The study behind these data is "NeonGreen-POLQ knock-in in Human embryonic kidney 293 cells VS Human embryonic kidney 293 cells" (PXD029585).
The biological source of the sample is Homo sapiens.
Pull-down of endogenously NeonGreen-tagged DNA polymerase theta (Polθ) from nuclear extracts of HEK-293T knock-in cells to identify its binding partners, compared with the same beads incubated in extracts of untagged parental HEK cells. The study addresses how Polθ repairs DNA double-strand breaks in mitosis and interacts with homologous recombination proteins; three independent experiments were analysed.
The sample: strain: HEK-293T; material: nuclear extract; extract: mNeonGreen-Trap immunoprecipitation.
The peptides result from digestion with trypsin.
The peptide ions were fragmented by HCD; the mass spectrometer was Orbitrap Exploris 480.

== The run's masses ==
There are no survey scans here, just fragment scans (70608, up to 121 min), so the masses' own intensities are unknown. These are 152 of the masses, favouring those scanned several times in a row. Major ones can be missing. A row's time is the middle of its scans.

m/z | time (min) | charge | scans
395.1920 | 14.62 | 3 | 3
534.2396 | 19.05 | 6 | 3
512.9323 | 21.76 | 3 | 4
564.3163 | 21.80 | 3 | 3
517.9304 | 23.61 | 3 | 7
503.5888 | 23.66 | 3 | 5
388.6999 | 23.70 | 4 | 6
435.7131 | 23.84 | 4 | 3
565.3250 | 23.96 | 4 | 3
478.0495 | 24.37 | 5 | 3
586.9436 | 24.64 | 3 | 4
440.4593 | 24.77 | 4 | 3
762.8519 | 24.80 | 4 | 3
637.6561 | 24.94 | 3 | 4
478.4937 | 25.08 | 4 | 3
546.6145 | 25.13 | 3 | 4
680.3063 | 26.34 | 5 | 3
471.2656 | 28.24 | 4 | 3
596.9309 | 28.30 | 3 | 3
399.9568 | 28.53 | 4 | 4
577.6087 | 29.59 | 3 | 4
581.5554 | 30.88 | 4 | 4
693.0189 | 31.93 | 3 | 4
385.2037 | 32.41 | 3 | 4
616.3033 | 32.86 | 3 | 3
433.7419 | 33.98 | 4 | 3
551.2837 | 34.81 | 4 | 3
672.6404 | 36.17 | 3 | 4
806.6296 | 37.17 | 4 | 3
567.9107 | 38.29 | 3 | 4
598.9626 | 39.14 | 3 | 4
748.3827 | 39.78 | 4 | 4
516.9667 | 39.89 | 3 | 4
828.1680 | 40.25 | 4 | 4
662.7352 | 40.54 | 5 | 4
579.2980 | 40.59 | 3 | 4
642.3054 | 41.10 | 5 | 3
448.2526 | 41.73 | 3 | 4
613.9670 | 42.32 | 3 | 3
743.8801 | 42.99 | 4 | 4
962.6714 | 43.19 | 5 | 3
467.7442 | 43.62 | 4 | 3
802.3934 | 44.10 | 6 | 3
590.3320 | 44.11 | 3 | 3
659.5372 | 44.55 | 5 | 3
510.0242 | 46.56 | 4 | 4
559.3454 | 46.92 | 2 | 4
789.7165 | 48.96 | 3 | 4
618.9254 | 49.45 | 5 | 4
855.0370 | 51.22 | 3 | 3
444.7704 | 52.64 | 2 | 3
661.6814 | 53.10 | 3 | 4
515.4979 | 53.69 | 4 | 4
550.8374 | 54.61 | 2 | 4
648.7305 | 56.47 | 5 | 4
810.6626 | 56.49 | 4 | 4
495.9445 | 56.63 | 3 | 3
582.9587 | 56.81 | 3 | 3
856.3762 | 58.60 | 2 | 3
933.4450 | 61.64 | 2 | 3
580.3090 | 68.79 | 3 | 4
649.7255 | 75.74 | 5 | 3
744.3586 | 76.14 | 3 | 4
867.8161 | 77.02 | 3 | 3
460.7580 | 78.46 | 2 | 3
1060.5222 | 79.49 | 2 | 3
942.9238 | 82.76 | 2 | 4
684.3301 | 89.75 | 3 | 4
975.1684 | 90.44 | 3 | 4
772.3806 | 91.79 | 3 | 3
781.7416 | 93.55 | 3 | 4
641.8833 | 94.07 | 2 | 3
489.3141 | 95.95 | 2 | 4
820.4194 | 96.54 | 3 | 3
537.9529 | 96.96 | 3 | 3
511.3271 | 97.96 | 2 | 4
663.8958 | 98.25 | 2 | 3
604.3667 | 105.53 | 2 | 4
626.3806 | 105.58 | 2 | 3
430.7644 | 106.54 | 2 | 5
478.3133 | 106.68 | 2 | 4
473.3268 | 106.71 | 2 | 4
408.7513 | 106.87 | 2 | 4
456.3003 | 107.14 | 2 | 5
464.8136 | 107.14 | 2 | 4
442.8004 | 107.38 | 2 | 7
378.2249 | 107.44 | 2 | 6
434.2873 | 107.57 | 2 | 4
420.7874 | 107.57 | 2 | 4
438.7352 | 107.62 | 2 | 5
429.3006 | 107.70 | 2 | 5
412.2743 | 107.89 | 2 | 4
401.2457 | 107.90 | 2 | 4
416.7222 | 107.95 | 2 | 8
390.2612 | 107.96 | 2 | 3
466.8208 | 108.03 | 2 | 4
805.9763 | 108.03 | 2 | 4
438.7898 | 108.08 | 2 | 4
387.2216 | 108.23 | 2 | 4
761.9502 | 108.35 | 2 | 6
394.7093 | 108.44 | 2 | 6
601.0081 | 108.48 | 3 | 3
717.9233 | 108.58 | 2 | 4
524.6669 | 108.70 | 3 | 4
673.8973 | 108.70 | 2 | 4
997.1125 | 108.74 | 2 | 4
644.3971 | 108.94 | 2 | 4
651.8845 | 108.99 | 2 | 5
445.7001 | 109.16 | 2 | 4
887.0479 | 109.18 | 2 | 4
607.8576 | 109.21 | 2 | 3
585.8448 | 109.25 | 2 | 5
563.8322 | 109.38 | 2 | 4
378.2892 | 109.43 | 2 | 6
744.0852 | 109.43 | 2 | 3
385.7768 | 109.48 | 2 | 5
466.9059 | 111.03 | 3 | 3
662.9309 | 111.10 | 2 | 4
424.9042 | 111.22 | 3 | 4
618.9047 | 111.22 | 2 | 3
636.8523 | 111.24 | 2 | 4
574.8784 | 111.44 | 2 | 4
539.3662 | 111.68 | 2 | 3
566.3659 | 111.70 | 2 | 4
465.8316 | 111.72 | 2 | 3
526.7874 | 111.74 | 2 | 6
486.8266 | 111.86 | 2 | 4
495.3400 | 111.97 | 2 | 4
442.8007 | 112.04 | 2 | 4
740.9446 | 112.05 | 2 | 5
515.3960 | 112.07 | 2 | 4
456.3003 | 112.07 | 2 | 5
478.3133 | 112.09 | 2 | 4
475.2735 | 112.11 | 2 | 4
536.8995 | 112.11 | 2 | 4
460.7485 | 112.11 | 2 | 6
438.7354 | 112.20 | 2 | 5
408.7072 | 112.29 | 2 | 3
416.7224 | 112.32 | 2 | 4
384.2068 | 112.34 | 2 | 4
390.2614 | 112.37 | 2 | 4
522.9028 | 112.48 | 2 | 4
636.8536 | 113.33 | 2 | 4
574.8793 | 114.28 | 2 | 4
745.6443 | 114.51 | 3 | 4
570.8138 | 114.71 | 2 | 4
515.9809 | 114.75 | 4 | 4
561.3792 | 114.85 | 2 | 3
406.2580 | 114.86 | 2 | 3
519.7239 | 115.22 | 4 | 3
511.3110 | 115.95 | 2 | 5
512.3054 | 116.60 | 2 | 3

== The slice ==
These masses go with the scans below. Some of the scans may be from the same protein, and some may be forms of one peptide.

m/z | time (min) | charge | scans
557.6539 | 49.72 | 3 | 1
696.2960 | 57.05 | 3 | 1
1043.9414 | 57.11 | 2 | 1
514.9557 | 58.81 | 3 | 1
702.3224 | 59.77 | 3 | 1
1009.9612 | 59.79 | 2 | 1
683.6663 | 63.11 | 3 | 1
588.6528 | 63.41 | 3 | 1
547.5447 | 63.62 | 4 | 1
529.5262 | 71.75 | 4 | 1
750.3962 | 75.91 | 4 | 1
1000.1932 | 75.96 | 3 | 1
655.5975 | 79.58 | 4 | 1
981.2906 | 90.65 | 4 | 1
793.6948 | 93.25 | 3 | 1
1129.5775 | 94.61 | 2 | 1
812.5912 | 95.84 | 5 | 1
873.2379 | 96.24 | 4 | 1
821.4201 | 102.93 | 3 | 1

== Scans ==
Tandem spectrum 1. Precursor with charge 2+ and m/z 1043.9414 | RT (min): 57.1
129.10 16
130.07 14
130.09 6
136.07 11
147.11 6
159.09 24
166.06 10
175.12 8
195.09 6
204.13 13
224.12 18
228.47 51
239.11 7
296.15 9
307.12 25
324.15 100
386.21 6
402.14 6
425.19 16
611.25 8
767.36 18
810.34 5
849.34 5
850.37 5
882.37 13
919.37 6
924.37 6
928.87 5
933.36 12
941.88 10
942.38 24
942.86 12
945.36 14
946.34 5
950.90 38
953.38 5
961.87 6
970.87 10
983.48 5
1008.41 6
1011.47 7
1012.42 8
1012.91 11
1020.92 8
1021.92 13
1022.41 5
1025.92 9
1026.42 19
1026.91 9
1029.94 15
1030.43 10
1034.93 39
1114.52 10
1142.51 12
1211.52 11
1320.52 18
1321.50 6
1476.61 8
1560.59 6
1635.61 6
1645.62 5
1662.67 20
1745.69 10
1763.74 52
Likeliest peptide: WHTGERPFMCT(-h2o)W(ox)SYCGK, moderate or WHTGERPFM(ox)CT(-h2o)WSYCGK, very low or WHTGERPFM(ox)CTWS(-h2o)YCGK, very low
Source protein: Transcription factor Sp1 (SP1, P08047)
Marked peaks, taking the likeliest candidate: 129.10 -> y1-H2O, 130.09 -> y1-NH3, 136.07 -> immonium Y, 147.11 -> y1, 159.09 -> immonium W, 204.13 -> y2, 239.11 -> int. HT, 296.15 -> a2, 324.15 -> b2, 425.19 -> b3, 611.25 -> b5, 767.36 -> b6, 882.37 -> y15++, 933.36 -> b15-H2O++, 941.88 -> y16-H2O++, 942.38 -> b15++, 945.36 -> y8, 950.90 -> y16++, 961.87 -> b16-H2O++, 970.87 -> b16++, 983.48 -> a8, 1011.47 -> b8, 1034.93 -> precursor-H2O++, 1114.52 -> a9, 1142.51 -> b9, 1320.52 -> y11, 1476.61 -> y12, 1662.67 -> y14, 1745.69 -> y15-H2O, 1763.74 -> y15

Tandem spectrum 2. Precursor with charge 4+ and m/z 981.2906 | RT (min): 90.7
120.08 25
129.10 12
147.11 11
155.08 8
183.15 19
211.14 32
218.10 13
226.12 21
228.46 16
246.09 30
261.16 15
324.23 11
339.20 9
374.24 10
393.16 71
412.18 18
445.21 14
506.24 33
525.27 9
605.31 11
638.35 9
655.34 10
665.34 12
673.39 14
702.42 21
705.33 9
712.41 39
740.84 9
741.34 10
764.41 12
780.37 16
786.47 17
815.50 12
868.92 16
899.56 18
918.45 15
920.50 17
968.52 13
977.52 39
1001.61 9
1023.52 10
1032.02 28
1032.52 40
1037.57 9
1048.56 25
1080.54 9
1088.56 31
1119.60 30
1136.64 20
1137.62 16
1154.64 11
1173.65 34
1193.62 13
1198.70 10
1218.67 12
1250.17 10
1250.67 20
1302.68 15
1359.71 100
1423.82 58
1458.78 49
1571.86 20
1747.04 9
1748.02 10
Likeliest peptide: YERTMVSQQEKGIEGVQVIPLIPGAGEIIIADNIIK, high
Source protein: ATP-binding cassette sub-family D member 3 (ABCD3, P28288)
Marked peaks: 129.10 -> y1-H2O, 147.11 -> y1, 226.12 -> int. PGA, 324.23 -> int. IPL, 339.20 -> int. IPGA, 412.18 -> int. PGAGE, 525.27 -> int. PGAGEI, 673.39 -> y6, 712.41 -> y14++, 780.37 -> b6, 786.47 -> y7, 868.92 -> b15++, 899.56 -> y8, 918.45 -> b16++, 1023.52 -> b18-NH3++, 1032.02 -> b18++, 1032.52 -> b18++ isotope, 1088.56 -> b19++, 1193.62 -> b21++, 1198.70 -> y11, 1250.17 -> b22++, 1250.67 -> b22++ isotope, 1423.82 -> y14, 1747.04 -> y17

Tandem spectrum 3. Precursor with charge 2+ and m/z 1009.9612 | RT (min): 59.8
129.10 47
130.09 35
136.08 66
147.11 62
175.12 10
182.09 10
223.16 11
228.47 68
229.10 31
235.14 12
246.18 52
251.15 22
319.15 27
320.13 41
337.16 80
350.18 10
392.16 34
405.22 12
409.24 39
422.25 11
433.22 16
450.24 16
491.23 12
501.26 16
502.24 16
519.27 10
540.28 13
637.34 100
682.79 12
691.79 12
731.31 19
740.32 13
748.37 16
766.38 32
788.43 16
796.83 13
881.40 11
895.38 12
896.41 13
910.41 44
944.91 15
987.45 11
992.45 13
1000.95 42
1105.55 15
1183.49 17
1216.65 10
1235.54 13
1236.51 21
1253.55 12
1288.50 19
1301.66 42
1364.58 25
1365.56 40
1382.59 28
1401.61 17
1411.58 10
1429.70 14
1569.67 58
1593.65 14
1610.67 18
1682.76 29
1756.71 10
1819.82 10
Likeliest peptide: QAHLCVLASNCD(-h2o)EPM(ox)YVK, very low or QAHLCVLAS(-h2o)NCDEP(ox)MYVK, very low or QAHLCVLAS(-h2o)NCDEPM(ox)YVK, very low or QAHLCVLASNCDE(-h2o)PM(ox)YVK, very low
Source protein: Small ribosomal subunit protein eS12 (RPS12, P25398), if the peptide is right
Marked peaks, taking the likeliest candidate: 129.10 -> y1-H2O, 130.09 -> y1-NH3, 136.08 -> immonium Y, 147.11 -> y1, 182.09 -> b2-H2O, 223.16 -> int. HL-CO, 246.18 -> y2, 251.15 -> int. HL, 319.15 -> b3-H2O, 320.13 -> b3-NH3, 337.16 -> b3, 409.24 -> y3, 422.25 -> a4, 433.22 -> b4-NH3, 450.24 -> b4, 519.27 -> b10++, 796.83 -> b15-H2O++, 910.41 -> y16++, 1000.95 -> precursor-H2O++, 1236.51 -> y11-H2O, 1569.67 -> y14, 1593.65 -> b15-NH3, 1610.67 -> b15, 1682.76 -> y15, 1756.71 -> b16-NH3, 1819.82 -> y16

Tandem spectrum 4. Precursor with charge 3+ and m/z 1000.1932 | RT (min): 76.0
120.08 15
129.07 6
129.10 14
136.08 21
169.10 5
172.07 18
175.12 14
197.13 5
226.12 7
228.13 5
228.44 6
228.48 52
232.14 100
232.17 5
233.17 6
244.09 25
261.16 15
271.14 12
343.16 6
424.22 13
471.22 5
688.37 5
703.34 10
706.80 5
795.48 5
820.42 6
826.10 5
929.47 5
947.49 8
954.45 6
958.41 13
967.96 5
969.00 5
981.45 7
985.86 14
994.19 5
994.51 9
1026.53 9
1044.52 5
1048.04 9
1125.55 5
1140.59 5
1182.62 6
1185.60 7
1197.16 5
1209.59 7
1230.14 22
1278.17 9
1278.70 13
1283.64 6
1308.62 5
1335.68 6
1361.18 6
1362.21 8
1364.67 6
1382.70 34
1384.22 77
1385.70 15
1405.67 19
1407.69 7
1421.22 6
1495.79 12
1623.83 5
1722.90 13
Likeliest peptide: LFYVPQRPYMTLGTLRDQVIYPDGR, high
Source protein: ATP-binding cassette sub-family D member 3 (ABCD3, P28288)
Marked peaks: 120.08 -> immonium F, 136.08 -> immonium Y, 175.12 -> y1, 197.13 -> int. VP, 226.12 -> int. PQ, 228.13 -> int. QV, 232.14 -> y2, 233.17 -> a2, 244.09 -> int. DQ, 261.16 -> b2, 343.16 -> int. DQV, 424.22 -> b3, 703.34 -> y6-NH3, 929.47 -> y8-H2O, 947.49 -> y8, 994.19 -> precursor-H2O+++, 994.51 -> precursor-NH3+++, 1026.53 -> b17++, 1044.52 -> y9-H2O, 1048.04 -> y18++, 1230.14 -> y21-NH3++, 1278.17 -> b21++, 1361.18 -> y23-NH3++, 1384.22 -> b23++

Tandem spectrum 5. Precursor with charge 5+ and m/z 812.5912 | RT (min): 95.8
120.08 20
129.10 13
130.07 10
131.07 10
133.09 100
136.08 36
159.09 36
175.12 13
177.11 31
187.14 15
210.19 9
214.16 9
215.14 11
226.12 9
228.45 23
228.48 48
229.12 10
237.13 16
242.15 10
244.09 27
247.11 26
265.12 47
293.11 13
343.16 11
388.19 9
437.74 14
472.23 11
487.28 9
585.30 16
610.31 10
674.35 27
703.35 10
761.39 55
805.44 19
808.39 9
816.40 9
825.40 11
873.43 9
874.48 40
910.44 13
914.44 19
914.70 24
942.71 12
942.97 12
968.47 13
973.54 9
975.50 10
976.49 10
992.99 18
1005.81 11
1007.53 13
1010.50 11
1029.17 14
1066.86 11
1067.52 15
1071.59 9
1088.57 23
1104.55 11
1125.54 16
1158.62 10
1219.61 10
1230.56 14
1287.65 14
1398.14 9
Likeliest peptide: EYLDNVQLGHILEREGGWDSVQDWMDVLSGGEKQR, high
Source protein: ATP-binding cassette sub-family D member 3 (ABCD3, P28288)
Marked peaks: 136.08 -> immonium Y, 159.09 -> immonium W, 175.12 -> y1, 244.09 -> int. EGG, 265.12 -> a2, 293.11 -> b2, 343.16 -> int. LDN, 388.19 -> b3-H2O, 437.74 -> y8++, 487.28 -> y9++, 610.31 -> y11++, 674.35 -> y6, 703.35 -> y12++, 761.39 -> y7, 874.48 -> y8, 973.54 -> y9, 1088.57 -> y10, 1219.61 -> y11

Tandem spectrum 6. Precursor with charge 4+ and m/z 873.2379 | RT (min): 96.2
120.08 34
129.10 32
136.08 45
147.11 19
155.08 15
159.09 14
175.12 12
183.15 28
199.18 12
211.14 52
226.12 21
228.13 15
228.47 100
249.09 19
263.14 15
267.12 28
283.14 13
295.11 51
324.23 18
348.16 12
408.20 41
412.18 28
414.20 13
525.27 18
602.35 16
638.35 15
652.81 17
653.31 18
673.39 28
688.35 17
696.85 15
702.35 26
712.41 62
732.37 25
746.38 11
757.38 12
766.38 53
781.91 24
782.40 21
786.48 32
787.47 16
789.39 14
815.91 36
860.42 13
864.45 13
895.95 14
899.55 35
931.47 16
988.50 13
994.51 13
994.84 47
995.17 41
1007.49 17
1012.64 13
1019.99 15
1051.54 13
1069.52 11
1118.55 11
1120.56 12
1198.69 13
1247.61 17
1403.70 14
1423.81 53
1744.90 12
Compared with scan 2, this peptide measures about 432.21 Da lighter. The peaks in common include that scan's y1, y6, y7, y8, y11, y14 and y14++. Moved by the same mass, divided by the ion's charge: scan 2's b6 to 348.16 (b3 here), b15++ to 652.81 (b12++ here), b16++ to 702.35 (b13++ here), b18++ to 815.91 (b15++ here).
Likeliest peptide: TM(ox)VSQQEKGIEGVQVIPLIPGAGEIIIADNIIK, very high
Source protein: ATP-binding cassette sub-family D member 3 (ABCD3, P28288)
Marked peaks: 129.10 -> y1-H2O, 147.11 -> y1, 226.12 -> int. PGA, 249.09 -> b2, 283.14 -> int. PGAG, 324.23 -> int. IPL, 348.16 -> b3, 412.18 -> int. PGAGE, 414.20 -> int. EGVQ, 525.27 -> int. PGAGEI, 602.35 -> y5, 652.81 -> b12++, 653.31 -> b12++ isotope, 673.39 -> y6, 702.35 -> b13++, 712.41 -> y14++, 757.38 -> b14-H2O++, 766.38 -> b14++, 786.48 -> y7, 815.91 -> b15++, 899.55 -> y8, 1012.64 -> y9, 1118.55 -> b10, 1198.69 -> y11, 1247.61 -> b11, 1403.70 -> b13, 1423.81 -> y14

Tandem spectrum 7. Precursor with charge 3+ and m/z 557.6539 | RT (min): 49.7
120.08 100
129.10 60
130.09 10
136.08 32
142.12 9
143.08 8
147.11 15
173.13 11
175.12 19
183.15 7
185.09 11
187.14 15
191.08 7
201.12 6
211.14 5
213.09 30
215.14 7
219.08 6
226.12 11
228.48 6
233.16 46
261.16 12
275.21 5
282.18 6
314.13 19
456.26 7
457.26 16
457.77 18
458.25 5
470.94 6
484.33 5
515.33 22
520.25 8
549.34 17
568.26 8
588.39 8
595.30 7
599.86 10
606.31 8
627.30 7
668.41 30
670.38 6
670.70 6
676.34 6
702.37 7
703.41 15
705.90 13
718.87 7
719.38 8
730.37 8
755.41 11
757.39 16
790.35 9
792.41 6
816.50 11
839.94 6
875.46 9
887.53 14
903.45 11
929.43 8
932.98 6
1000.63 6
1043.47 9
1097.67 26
Likeliest peptide: LFPDTPLALDANKKK, very high
Source protein: Interleukin enhancer-binding factor 3 (ILF3, Q12906)
Marked peaks: 120.08 -> immonium F, 129.10 -> y1-H2O, 130.09 -> y1-NH3, 147.11 -> y1, 233.16 -> a2, 261.16 -> b2, 275.21 -> y2, 282.18 -> int. PLA, 314.13 -> int. PDT, 470.94 -> y13+++, 549.34 -> y10++, 599.86 -> y11++, 703.41 -> y6, 705.90 -> y13++, 816.50 -> y7, 887.53 -> y8, 1000.63 -> y9, 1097.67 -> y10

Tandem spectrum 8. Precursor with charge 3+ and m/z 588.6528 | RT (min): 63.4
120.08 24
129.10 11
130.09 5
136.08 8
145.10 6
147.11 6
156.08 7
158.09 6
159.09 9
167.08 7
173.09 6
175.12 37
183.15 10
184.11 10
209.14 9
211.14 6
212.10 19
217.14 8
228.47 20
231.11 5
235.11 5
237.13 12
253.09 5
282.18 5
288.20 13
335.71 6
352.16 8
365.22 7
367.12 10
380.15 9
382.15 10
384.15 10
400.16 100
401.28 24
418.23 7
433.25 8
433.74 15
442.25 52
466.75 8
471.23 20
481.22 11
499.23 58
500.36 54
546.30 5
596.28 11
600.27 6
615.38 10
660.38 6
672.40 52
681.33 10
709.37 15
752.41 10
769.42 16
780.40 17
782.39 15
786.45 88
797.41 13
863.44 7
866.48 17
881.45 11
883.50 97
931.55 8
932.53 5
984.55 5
Likeliest peptide: FDHVPLATPNGDVLIR, very high
Source protein: ATP-binding cassette sub-family D member 3 (ABCD3, P28288)
Marked peaks: 120.08 -> immonium F, 145.10 -> int. AT-CO, 158.09 -> y1-NH3, 173.09 -> int. AT, 175.12 -> y1, 183.15 -> int. PL-CO, 184.11 -> int. PN-CO, 209.14 -> int. HV-CO, 211.14 -> int. PL, 212.10 -> int. PN, 235.11 -> a2, 237.13 -> int. HV, 253.09 -> int. DH, 282.18 -> int. PLA, 288.20 -> y2, 352.16 -> int. DHV, 382.15 -> b3-H2O, 384.15 -> int. PNGD, 400.16 -> b3, 401.28 -> y3, 433.25 -> y8-H2O++, 433.74 -> y8-NH3++, 442.25 -> y8++, 471.23 -> a4, 481.22 -> b4-H2O, 499.23 -> b4, 500.36 -> y4, 596.28 -> b5, 615.38 -> y5, 672.40 -> y6, 709.37 -> b6, 752.41 -> a7, 769.42 -> y7-NH3, 780.40 -> b7, 786.45 -> y7, 863.44 -> b8-H2O, 866.48 -> y8-NH3, 881.45 -> b8, 883.50 -> y8, 984.55 -> y9

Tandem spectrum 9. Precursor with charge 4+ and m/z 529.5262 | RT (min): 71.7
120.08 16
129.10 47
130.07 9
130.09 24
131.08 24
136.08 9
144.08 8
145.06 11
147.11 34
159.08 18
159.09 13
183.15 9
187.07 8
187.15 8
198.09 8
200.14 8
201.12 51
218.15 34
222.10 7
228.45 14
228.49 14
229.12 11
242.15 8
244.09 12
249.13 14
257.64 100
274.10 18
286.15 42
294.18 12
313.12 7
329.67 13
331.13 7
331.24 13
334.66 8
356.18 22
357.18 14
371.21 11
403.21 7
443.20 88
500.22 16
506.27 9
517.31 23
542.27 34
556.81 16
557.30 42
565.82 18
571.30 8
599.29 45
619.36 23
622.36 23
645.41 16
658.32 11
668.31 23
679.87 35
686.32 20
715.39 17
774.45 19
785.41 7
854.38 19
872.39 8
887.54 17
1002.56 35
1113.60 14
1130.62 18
Likeliest peptide: GGRGDVGSADIQDLEKWLAK, very high
Source protein: Signal recognition particle receptor subunit beta (SRPRB, Q9Y5M8)
Marked peaks: 129.10 -> y1-H2O, 130.09 -> y1-NH3, 131.08 -> int. SA-CO, 145.06 -> int. GS, 147.11 -> y1, 159.08 -> int. SA, 159.09 -> immonium W, 187.07 -> int. AD, 200.14 -> y2-H2O, 201.12 -> y2-NH3, 218.15 -> y2, 222.10 -> b5++, 229.12 -> int. DI, 242.15 -> int. IQ, 244.09 -> int. QD, 274.10 -> int. SAD, 331.13 -> int. GSAD, 331.24 -> y3, 334.66 -> b8-H2O++, 357.18 -> int. DIQ, 443.20 -> b5, 506.27 -> y13+++, 517.31 -> y4, 542.27 -> b6, 556.81 -> y9-H2O++, 557.30 -> y9-NH3++, 565.82 -> y9++, 571.30 -> a7, 599.29 -> b7, 622.36 -> y10++, 645.41 -> y5, 658.32 -> a8, 668.31 -> b8-H2O, 679.87 -> y11++, 686.32 -> b8, 715.39 -> y12++, 774.45 -> y6, 854.38 -> b10-H2O, 872.39 -> b10, 887.54 -> y7, 1002.56 -> y8, 1113.60 -> y9-NH3, 1130.62 -> y9

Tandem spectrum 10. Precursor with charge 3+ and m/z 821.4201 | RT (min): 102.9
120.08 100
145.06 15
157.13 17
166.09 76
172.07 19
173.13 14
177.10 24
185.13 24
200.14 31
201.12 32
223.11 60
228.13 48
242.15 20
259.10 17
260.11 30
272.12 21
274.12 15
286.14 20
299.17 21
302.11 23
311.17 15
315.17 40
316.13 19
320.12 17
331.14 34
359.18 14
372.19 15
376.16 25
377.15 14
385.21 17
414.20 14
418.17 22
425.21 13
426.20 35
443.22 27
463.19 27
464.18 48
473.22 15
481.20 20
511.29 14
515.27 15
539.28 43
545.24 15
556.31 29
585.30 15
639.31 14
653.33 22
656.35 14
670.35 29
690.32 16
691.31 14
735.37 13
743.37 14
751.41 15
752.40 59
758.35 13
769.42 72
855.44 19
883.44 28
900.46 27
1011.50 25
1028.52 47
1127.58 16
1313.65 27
Likeliest peptide: LANSGINVMQVADLQSINISGNGF, very high
Source protein: Transcription factor Sp1 (SP1, P08047)
Marked peaks: 120.08 -> immonium F, 145.06 -> int. SG, 157.13 -> a2, 166.09 -> y1, 172.07 -> int. GN, 173.13 -> int. SI-CO, 185.13 -> b2, 200.14 -> int. IN-CO, 201.12 -> int. SI, 223.11 -> y2, 228.13 -> int. IN, 242.15 -> int. LQ, 259.10 -> int. NSG, 260.11 -> int. MQ, 286.14 -> int. VAD, 299.17 -> b3, 315.17 -> int. SIN, 316.13 -> int. SGNG, 320.12 -> y3-NH3, 372.19 -> int. NSGI, 376.16 -> y4-H2O, 377.15 -> y4-NH3, 414.20 -> int. QVAD, 425.21 -> b5-H2O, 426.20 -> b5-NH3, 443.22 -> b5, 463.19 -> y5-H2O, 464.18 -> y5-NH3, 473.22 -> int. NVMQ, 481.20 -> y5, 539.28 -> b6-NH3, 556.31 -> b6, 653.33 -> b7-NH3, 670.35 -> b7, 690.32 -> y7-H2O, 691.31 -> y7-NH3, 751.41 -> b8-H2O, 752.40 -> b8-NH3, 769.42 -> b8, 883.44 -> b9-NH3, 900.46 -> b9, 1011.50 -> b10-NH3, 1028.52 -> b10, 1127.58 -> b11, 1313.65 -> b13

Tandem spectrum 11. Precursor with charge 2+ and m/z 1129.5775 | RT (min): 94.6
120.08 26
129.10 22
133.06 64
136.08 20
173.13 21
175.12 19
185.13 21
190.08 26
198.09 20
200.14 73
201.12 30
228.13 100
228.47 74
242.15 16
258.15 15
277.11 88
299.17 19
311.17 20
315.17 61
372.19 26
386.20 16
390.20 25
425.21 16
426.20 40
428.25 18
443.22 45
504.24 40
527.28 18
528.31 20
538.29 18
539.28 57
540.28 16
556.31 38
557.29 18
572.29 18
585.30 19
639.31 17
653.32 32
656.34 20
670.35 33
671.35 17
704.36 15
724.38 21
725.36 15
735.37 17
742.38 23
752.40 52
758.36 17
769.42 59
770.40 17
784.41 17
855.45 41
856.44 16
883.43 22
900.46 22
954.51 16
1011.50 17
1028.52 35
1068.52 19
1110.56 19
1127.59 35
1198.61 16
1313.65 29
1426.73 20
Against scan 10, this peptide measures about 204.10 Da lighter. The peaks in common include that scan's b5, b6, b7, b8, b9, b10, b11 and b13.
Likeliest peptide: LANSGINVMQVADLQSINISGN, very high
Source protein: Transcription factor Sp1 (SP1, P08047)
Marked peaks: 133.06 -> y1, 173.13 -> int. SI-CO, 185.13 -> b2, 190.08 -> y2, 200.14 -> int. IN-CO, 201.12 -> int. SI, 228.13 -> int. IN, 242.15 -> int. LQ, 258.15 -> int. SGI, 277.11 -> y3, 299.17 -> b3, 315.17 -> int. SIN, 372.19 -> y4-H2O, 386.20 -> b4, 390.20 -> y4, 425.21 -> b5-H2O, 426.20 -> b5-NH3, 428.25 -> int. SINI, 443.22 -> b5, 504.24 -> y5, 528.31 -> a6, 538.29 -> b6-H2O, 539.28 -> b6-NH3, 556.31 -> b6, 653.32 -> b7-NH3, 670.35 -> b7, 704.36 -> y7, 752.40 -> b8-NH3, 769.42 -> b8, 883.43 -> b9-NH3, 900.46 -> b9, 1011.50 -> b10-NH3, 1028.52 -> b10, 1110.56 -> b11-NH3, 1127.59 -> b11, 1313.65 -> b13, 1426.73 -> b14

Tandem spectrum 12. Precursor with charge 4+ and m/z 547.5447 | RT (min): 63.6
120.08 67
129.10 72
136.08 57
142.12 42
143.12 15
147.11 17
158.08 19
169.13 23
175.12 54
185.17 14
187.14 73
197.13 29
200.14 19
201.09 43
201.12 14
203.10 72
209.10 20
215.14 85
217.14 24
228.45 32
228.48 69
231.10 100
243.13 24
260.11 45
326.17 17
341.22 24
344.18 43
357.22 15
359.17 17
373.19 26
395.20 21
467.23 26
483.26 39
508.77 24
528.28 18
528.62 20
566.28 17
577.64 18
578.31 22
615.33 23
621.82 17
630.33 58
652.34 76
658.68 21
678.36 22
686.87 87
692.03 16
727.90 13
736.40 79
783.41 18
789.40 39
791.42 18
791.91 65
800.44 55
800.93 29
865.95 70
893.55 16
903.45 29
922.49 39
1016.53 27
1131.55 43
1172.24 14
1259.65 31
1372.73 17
Likeliest peptide: ITELMQVLKDLNHGKYER, very high
Source protein: ATP-binding cassette sub-family D member 3 (ABCD3, P28288)
Marked peaks: 136.08 -> immonium Y, 175.12 -> y1, 187.14 -> a2, 197.13 -> b2-H2O, 203.10 -> int. TE-CO, 215.14 -> b2, 231.10 -> int. TE, 243.13 -> int. EL, 260.11 -> int. MQ, 326.17 -> b3-H2O, 341.22 -> int. QVL, 344.18 -> b3, 359.17 -> int. MQV, 373.19 -> int. LMQ, 395.20 -> y6++, 467.23 -> y3, 508.77 -> y8++, 566.28 -> y9++, 577.64 -> y14+++, 615.33 -> y15+++, 621.82 -> y10-NH3++, 630.33 -> y10++, 652.34 -> y5, 678.36 -> y11-NH3++, 686.87 -> y11++, 692.03 -> y17+++, 727.90 -> y12-NH3++, 736.40 -> y12++, 789.40 -> y6, 791.42 -> y13-H2O++, 791.91 -> y13-NH3++, 800.44 -> y13++, 865.95 -> y14++, 903.45 -> y7, 922.49 -> y15++, 1016.53 -> y8, 1131.55 -> y9, 1259.65 -> y10, 1372.73 -> y11

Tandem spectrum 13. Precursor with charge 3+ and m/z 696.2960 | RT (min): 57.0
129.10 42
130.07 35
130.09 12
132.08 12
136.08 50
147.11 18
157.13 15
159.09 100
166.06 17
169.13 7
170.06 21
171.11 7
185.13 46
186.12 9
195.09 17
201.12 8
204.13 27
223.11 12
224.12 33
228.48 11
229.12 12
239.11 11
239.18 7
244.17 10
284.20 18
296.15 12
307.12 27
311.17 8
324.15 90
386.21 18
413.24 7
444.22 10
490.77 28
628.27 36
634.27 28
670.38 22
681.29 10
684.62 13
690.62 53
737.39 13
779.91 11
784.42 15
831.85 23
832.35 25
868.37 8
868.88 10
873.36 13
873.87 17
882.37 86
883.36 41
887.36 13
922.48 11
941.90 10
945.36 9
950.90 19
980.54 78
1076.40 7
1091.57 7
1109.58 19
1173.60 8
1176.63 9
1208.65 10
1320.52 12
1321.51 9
Likeliest peptide: WHTGERPFM(ox)CT(-h2o)WSYCGK, very low or WHTGERPFM(ox)CTWS(-h2o)YCGK, very low
Source protein: Transcription factor Sp1 (SP1, P08047), if the peptide is right
Marked peaks, taking the likeliest candidate: 129.10 -> y1-H2O, 130.09 -> y1-NH3, 136.08 -> immonium Y, 147.11 -> y1, 159.09 -> immonium W, 186.12 -> y2-H2O, 204.13 -> y2, 296.15 -> a2, 324.15 -> b2, 444.22 -> int. TGER, 634.27 -> y16+++, 690.62 -> precursor-NH3+++, 831.85 -> y14++, 832.35 -> y14++ isotope, 873.36 -> y15-H2O++, 873.87 -> y15-NH3++, 882.37 -> y15++, 941.90 -> y16-H2O++, 950.90 -> y16++, 1076.40 -> y9, 1320.52 -> y11

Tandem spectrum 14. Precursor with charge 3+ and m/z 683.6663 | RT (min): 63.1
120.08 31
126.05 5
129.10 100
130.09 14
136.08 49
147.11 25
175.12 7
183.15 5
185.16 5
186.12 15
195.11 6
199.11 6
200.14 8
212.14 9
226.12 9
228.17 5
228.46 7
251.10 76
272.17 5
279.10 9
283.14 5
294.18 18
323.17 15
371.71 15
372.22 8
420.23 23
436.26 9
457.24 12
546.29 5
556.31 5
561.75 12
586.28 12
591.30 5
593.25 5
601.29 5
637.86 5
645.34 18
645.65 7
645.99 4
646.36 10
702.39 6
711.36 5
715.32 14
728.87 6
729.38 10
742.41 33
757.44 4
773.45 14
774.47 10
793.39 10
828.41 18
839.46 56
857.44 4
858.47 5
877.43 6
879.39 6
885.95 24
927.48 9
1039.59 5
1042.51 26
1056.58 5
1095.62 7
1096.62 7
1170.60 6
Likeliest peptide: DYGKESQAKDVIEEYFK, very high
Source protein: Small ribosomal subunit protein eS12 (RPS12, P25398)
Marked peaks: 120.08 -> immonium F, 129.10 -> y1-H2O, 130.09 -> y1-NH3, 136.08 -> immonium Y, 147.11 -> y1, 186.12 -> int. GK, 200.14 -> int. AK, 251.10 -> a2, 279.10 -> b2, 294.18 -> y2, 457.24 -> y3, 561.75 -> b10++, 586.28 -> y4, 593.25 -> b5, 715.32 -> y5, 728.87 -> y12++, 793.39 -> y13++, 828.41 -> y6, 857.44 -> y14++, 877.43 -> y15-NH3++, 879.39 -> b8, 885.95 -> y15++, 927.48 -> y7, 1042.51 -> y8, 1170.60 -> y9
Probable co-eluting peptide: VKPTFSLPPQLPPPVNTSK [z=3] - 228.17 -> b2, 742.41 -> y7, 773.45 -> b7, 839.46 -> y8, 1095.62 -> b10

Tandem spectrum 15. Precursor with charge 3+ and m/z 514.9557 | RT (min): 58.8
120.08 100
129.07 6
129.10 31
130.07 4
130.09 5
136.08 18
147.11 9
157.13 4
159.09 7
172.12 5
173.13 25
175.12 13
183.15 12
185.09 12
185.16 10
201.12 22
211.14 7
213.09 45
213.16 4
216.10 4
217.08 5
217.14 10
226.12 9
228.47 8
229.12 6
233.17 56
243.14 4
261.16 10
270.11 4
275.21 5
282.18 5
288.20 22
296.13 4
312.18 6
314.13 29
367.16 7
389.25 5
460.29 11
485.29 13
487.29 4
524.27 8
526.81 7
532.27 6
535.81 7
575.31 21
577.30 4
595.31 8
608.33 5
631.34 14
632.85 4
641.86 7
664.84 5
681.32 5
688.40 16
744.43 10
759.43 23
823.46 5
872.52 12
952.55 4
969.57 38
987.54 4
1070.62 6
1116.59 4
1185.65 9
Compared with scan 7, this peptide measures about 128.09 Da lighter. The peaks in common include scan 7's b2, y1 and y2. Moved by the same mass: scan 7's y6 to 575.31 (y5 here), y7 to 688.40 (y6 here), y8 to 759.43 (y7 here), y9 to 872.52 (y8 here), y10 to 969.57 (y9 here).
Likeliest peptide: LFPDTPLALDANKK, very high
Source protein: Interleukin enhancer-binding factor 3 (ILF3, Q12906)
Marked peaks: 120.08 -> immonium F, 129.10 -> y1-H2O, 130.09 -> y1-NH3, 147.11 -> y1, 183.15 -> int. PL-CO, 185.09 -> int. PD-CO, 201.12 -> int. LD-CO, 211.14 -> int. PL, 213.09 -> int. PD, 229.12 -> int. LD, 233.17 -> a2, 261.16 -> b2, 275.21 -> y2, 282.18 -> int. PLA, 296.13 -> int. PDT-H2O, 314.13 -> int. PDT, 389.25 -> y3, 460.29 -> y4, 485.29 -> y9++, 524.27 -> int. PDTPL, 526.81 -> y10-H2O++, 535.81 -> y10++, 575.31 -> y5, 595.31 -> int. PDTPLA, 632.85 -> y12-H2O++, 641.86 -> y12++, 688.40 -> y6, 759.43 -> y7, 872.52 -> y8, 952.55 -> y9-NH3, 969.57 -> y9, 1070.62 -> y10, 1185.65 -> y11

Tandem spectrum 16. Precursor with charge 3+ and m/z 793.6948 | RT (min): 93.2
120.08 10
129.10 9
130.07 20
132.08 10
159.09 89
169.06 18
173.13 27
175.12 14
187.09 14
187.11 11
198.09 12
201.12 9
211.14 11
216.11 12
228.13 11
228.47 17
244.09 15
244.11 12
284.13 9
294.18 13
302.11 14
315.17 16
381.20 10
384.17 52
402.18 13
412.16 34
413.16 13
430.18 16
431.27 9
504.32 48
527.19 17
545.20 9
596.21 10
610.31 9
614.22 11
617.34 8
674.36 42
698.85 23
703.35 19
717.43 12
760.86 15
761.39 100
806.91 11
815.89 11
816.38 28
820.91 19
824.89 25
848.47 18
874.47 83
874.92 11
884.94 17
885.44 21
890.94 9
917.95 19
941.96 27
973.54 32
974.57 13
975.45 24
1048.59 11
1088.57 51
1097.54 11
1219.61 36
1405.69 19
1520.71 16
Compared with scan 5, this peptide measures about 1679.86 Da lighter. Shared peaks include that scan's y6, y7, y8, y9, y10, y11, y11++ and y12++.
Likeliest peptide: EGGWDSVQDWMDVLSGGEKQR, very high
Source protein: ATP-binding cassette sub-family D member 3 (ABCD3, P28288)
Marked peaks: 159.09 -> immonium W, 169.06 -> b2-H2O, 175.12 -> y1, 187.11 -> int. SV, 216.11 -> int. GW-CO, 228.13 -> int. VQ, 244.09 -> b3, 244.11 -> int. GW, 302.11 -> int. WD, 381.20 -> y7++, 402.18 -> a4, 412.16 -> b4-H2O, 430.18 -> b4, 431.27 -> y3, 527.19 -> b5-H2O, 545.20 -> b5, 610.31 -> y11++, 614.22 -> b6-H2O, 617.34 -> y5, 674.36 -> y6, 703.35 -> y12++, 760.86 -> y13++, 761.39 -> y7, 815.89 -> y14-H2O++, 816.38 -> y14-NH3++, 824.89 -> y14++, 874.47 -> y8, 917.95 -> y16++, 973.54 -> y9, 975.45 -> y17++, 1088.57 -> y10, 1219.61 -> y11, 1405.69 -> y12, 1520.71 -> y13
Probable co-eluting peptide: SINIVEHRENFGPFQNLESLMNVPLFK [z=4] - 201.12 -> b2, 294.18 -> y2, 315.17 -> b3, 504.32 -> y4, 717.43 -> y6, 848.47 -> y7, 1048.59 -> y9

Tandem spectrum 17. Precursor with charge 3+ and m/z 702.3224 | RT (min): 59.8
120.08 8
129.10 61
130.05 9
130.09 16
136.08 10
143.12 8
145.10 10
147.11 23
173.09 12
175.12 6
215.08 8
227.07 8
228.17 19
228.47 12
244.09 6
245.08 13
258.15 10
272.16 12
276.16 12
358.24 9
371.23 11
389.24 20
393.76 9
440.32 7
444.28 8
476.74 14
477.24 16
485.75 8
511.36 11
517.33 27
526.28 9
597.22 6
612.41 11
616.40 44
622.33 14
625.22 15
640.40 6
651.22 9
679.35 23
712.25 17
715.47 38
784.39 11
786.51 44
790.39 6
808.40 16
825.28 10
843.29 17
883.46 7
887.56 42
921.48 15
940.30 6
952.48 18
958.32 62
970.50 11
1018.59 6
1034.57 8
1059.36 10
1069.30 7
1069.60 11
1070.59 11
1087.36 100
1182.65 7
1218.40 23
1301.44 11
Likeliest peptide: (ac)-SDQDHSMDEMTAVVKIEK, very high
Source protein: Transcription factor Sp1 (SP1, P08047)
Marked peaks: 129.10 -> y1-H2O, 130.05 -> b1, 130.09 -> y1-NH3, 145.10 -> int. TA-CO, 147.11 -> y1, 173.09 -> int. TA, 227.07 -> b2-H2O, 228.17 -> int. VK, 244.09 -> int. DQ, 245.08 -> b2, 258.15 -> y2-H2O, 272.16 -> int. TAV, 276.16 -> y2, 358.24 -> y6++, 371.23 -> y3-H2O, 389.24 -> y3, 393.76 -> y7++, 440.32 -> int. VVKI, 444.28 -> y8++, 517.33 -> y4, 597.22 -> a5, 616.40 -> y5, 625.22 -> b5, 651.22 -> b11-H2O++, 712.25 -> b6, 715.47 -> y6, 786.51 -> y7, 825.28 -> b7-H2O, 843.29 -> b7, 887.56 -> y8, 958.32 -> b8, 1018.59 -> y9, 1087.36 -> b9, 1218.40 -> b10, 1301.44 -> b11-H2O

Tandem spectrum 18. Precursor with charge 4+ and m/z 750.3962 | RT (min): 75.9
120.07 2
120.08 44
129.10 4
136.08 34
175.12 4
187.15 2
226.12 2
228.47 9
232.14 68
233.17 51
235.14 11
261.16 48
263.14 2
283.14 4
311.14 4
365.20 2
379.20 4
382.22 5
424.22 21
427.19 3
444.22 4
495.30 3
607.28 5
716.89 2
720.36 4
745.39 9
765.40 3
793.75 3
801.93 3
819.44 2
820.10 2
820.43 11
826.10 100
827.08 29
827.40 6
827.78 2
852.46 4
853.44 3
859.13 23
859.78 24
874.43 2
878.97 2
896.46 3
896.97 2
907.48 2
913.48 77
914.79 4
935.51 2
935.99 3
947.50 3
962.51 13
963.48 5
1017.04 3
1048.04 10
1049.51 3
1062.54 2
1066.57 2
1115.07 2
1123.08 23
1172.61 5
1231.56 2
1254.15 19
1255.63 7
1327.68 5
The same neutral mass as scan 4, at another charge and at about the same time. Shared peaks include scan 4's b2, b3, y1, y2, y8 and y18++.
Likeliest peptide: LFYVPQRPYMTLGTLRDQVIYPDGR, very high
Source protein: ATP-binding cassette sub-family D member 3 (ABCD3, P28288)
Marked peaks: 120.08 -> immonium F, 136.08 -> immonium Y, 175.12 -> y1, 232.14 -> y2, 233.17 -> a2, 235.14 -> int. YV-CO, 261.16 -> b2, 263.14 -> int. YV, 283.14 -> int. FY-CO, 311.14 -> int. FY, 382.22 -> int. PQR, 424.22 -> b3, 427.19 -> y4-NH3, 444.22 -> y4, 607.28 -> y5, 716.89 -> y12++, 720.36 -> y6, 745.39 -> y13++, 793.75 -> y20+++, 801.93 -> y14++, 819.44 -> y7, 826.10 -> y21+++, 852.46 -> y15++, 859.13 -> y22+++, 913.48 -> y23+++, 947.50 -> y8, 962.51 -> y24+++, 1048.04 -> y18++, 1062.54 -> y9

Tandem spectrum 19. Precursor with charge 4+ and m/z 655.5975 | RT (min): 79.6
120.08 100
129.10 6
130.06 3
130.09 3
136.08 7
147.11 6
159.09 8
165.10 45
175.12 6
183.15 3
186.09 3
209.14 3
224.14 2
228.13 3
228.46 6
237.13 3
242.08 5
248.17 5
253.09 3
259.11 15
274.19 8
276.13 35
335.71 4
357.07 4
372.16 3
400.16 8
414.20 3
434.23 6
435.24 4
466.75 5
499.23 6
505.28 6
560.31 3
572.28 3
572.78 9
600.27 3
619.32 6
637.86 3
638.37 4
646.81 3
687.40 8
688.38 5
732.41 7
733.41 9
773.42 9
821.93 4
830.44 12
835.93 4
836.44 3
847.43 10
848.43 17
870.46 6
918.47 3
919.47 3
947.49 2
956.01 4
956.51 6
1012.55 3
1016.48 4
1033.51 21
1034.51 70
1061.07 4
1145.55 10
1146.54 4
Likeliest peptide: FDHVPLAT(-h2o)PNGDVLIRDLNFEVR, very low
Source protein: ATP-binding cassette sub-family D member 3 (ABCD3, P28288), if the peptide is right
Marked peaks: 120.08 -> immonium F, 175.12 -> y1, 274.19 -> y2, 372.16 -> a3, 400.16 -> b3, 499.23 -> b4, 637.86 -> y10++, 687.40 -> y11++, 773.42 -> y13++, 821.93 -> y14-NH3++, 830.44 -> y14++, 870.46 -> y15-NH3++, 947.49 -> y17-NH3++, 956.01 -> y17++, 956.51 -> y17++ isotope, 1012.55 -> y18++, 1061.07 -> y19++

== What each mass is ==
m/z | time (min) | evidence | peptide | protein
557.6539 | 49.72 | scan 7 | LFPDTPLALDANKKK | ILF3
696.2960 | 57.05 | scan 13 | WHTGERPFM(ox)CT(-h2o)WSYCGK (only a guess) | SP1, if the peptide is right
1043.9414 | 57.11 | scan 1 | WHTGERPFMCT(-h2o)W(ox)SYCGK (site uncertain) | SP1
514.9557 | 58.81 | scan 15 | LFPDTPLALDANKK | ILF3
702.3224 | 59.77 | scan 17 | (ac)-SDQDHSMDEMTAVVKIEK | SP1
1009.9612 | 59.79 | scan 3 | QAHLCVLASNCD(-h2o)EPM(ox)YVK (only a guess) | RPS12, if the peptide is right
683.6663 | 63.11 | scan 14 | DYGKESQAKDVIEEYFK | RPS12
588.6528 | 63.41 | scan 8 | FDHVPLATPNGDVLIR | ABCD3
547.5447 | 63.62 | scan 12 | ITELMQVLKDLNHGKYER | ABCD3
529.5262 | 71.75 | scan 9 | GGRGDVGSADIQDLEKWLAK | SRPRB
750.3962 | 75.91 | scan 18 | LFYVPQRPYMTLGTLRDQVIYPDGR | ABCD3
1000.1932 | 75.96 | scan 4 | LFYVPQRPYMTLGTLRDQVIYPDGR | ABCD3
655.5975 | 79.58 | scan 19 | FDHVPLAT(-h2o)PNGDVLIRDLNFEVR (only a guess) | ABCD3, if the peptide is right
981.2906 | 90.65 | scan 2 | YERTMVSQQEKGIEGVQVIPLIPGAGEIIIADNIIK | ABCD3
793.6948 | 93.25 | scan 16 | EGGWDSVQDWMDVLSGGEKQR | ABCD3
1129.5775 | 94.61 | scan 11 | LANSGINVMQVADLQSINISGN | SP1
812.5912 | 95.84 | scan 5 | EYLDNVQLGHILEREGGWDSVQDWMDVLSGGEKQR | ABCD3
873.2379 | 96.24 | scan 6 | TM(ox)VSQQEKGIEGVQVIPLIPGAGEIIIADNIIK | ABCD3
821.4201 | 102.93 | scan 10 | LANSGINVMQVADLQSINISGNGF | SP1

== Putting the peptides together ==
- Scans 1, 10, 11 and 17: 4 peptides of Transcription factor Sp1 (SP1, P08047). These scans cover residues 2-19, 649-665 and 762-785 of its 785 residues. Scan 13 may belong here too.
- Scans 2, 4, 5, 6, 8, 12, 16 and 18: 7 peptides of ATP-binding cassette sub-family D member 3 (ABCD3, P28288). These scans cover residues 391-457, 505-529 and 544-578 of its 659 residues. Scan 19 may belong here too.
- Scans 7 and 15: 2 peptides of Interleukin enhancer-binding factor 3 (ILF3, Q12906). These scans cover residues 588-602 of its 894 residues.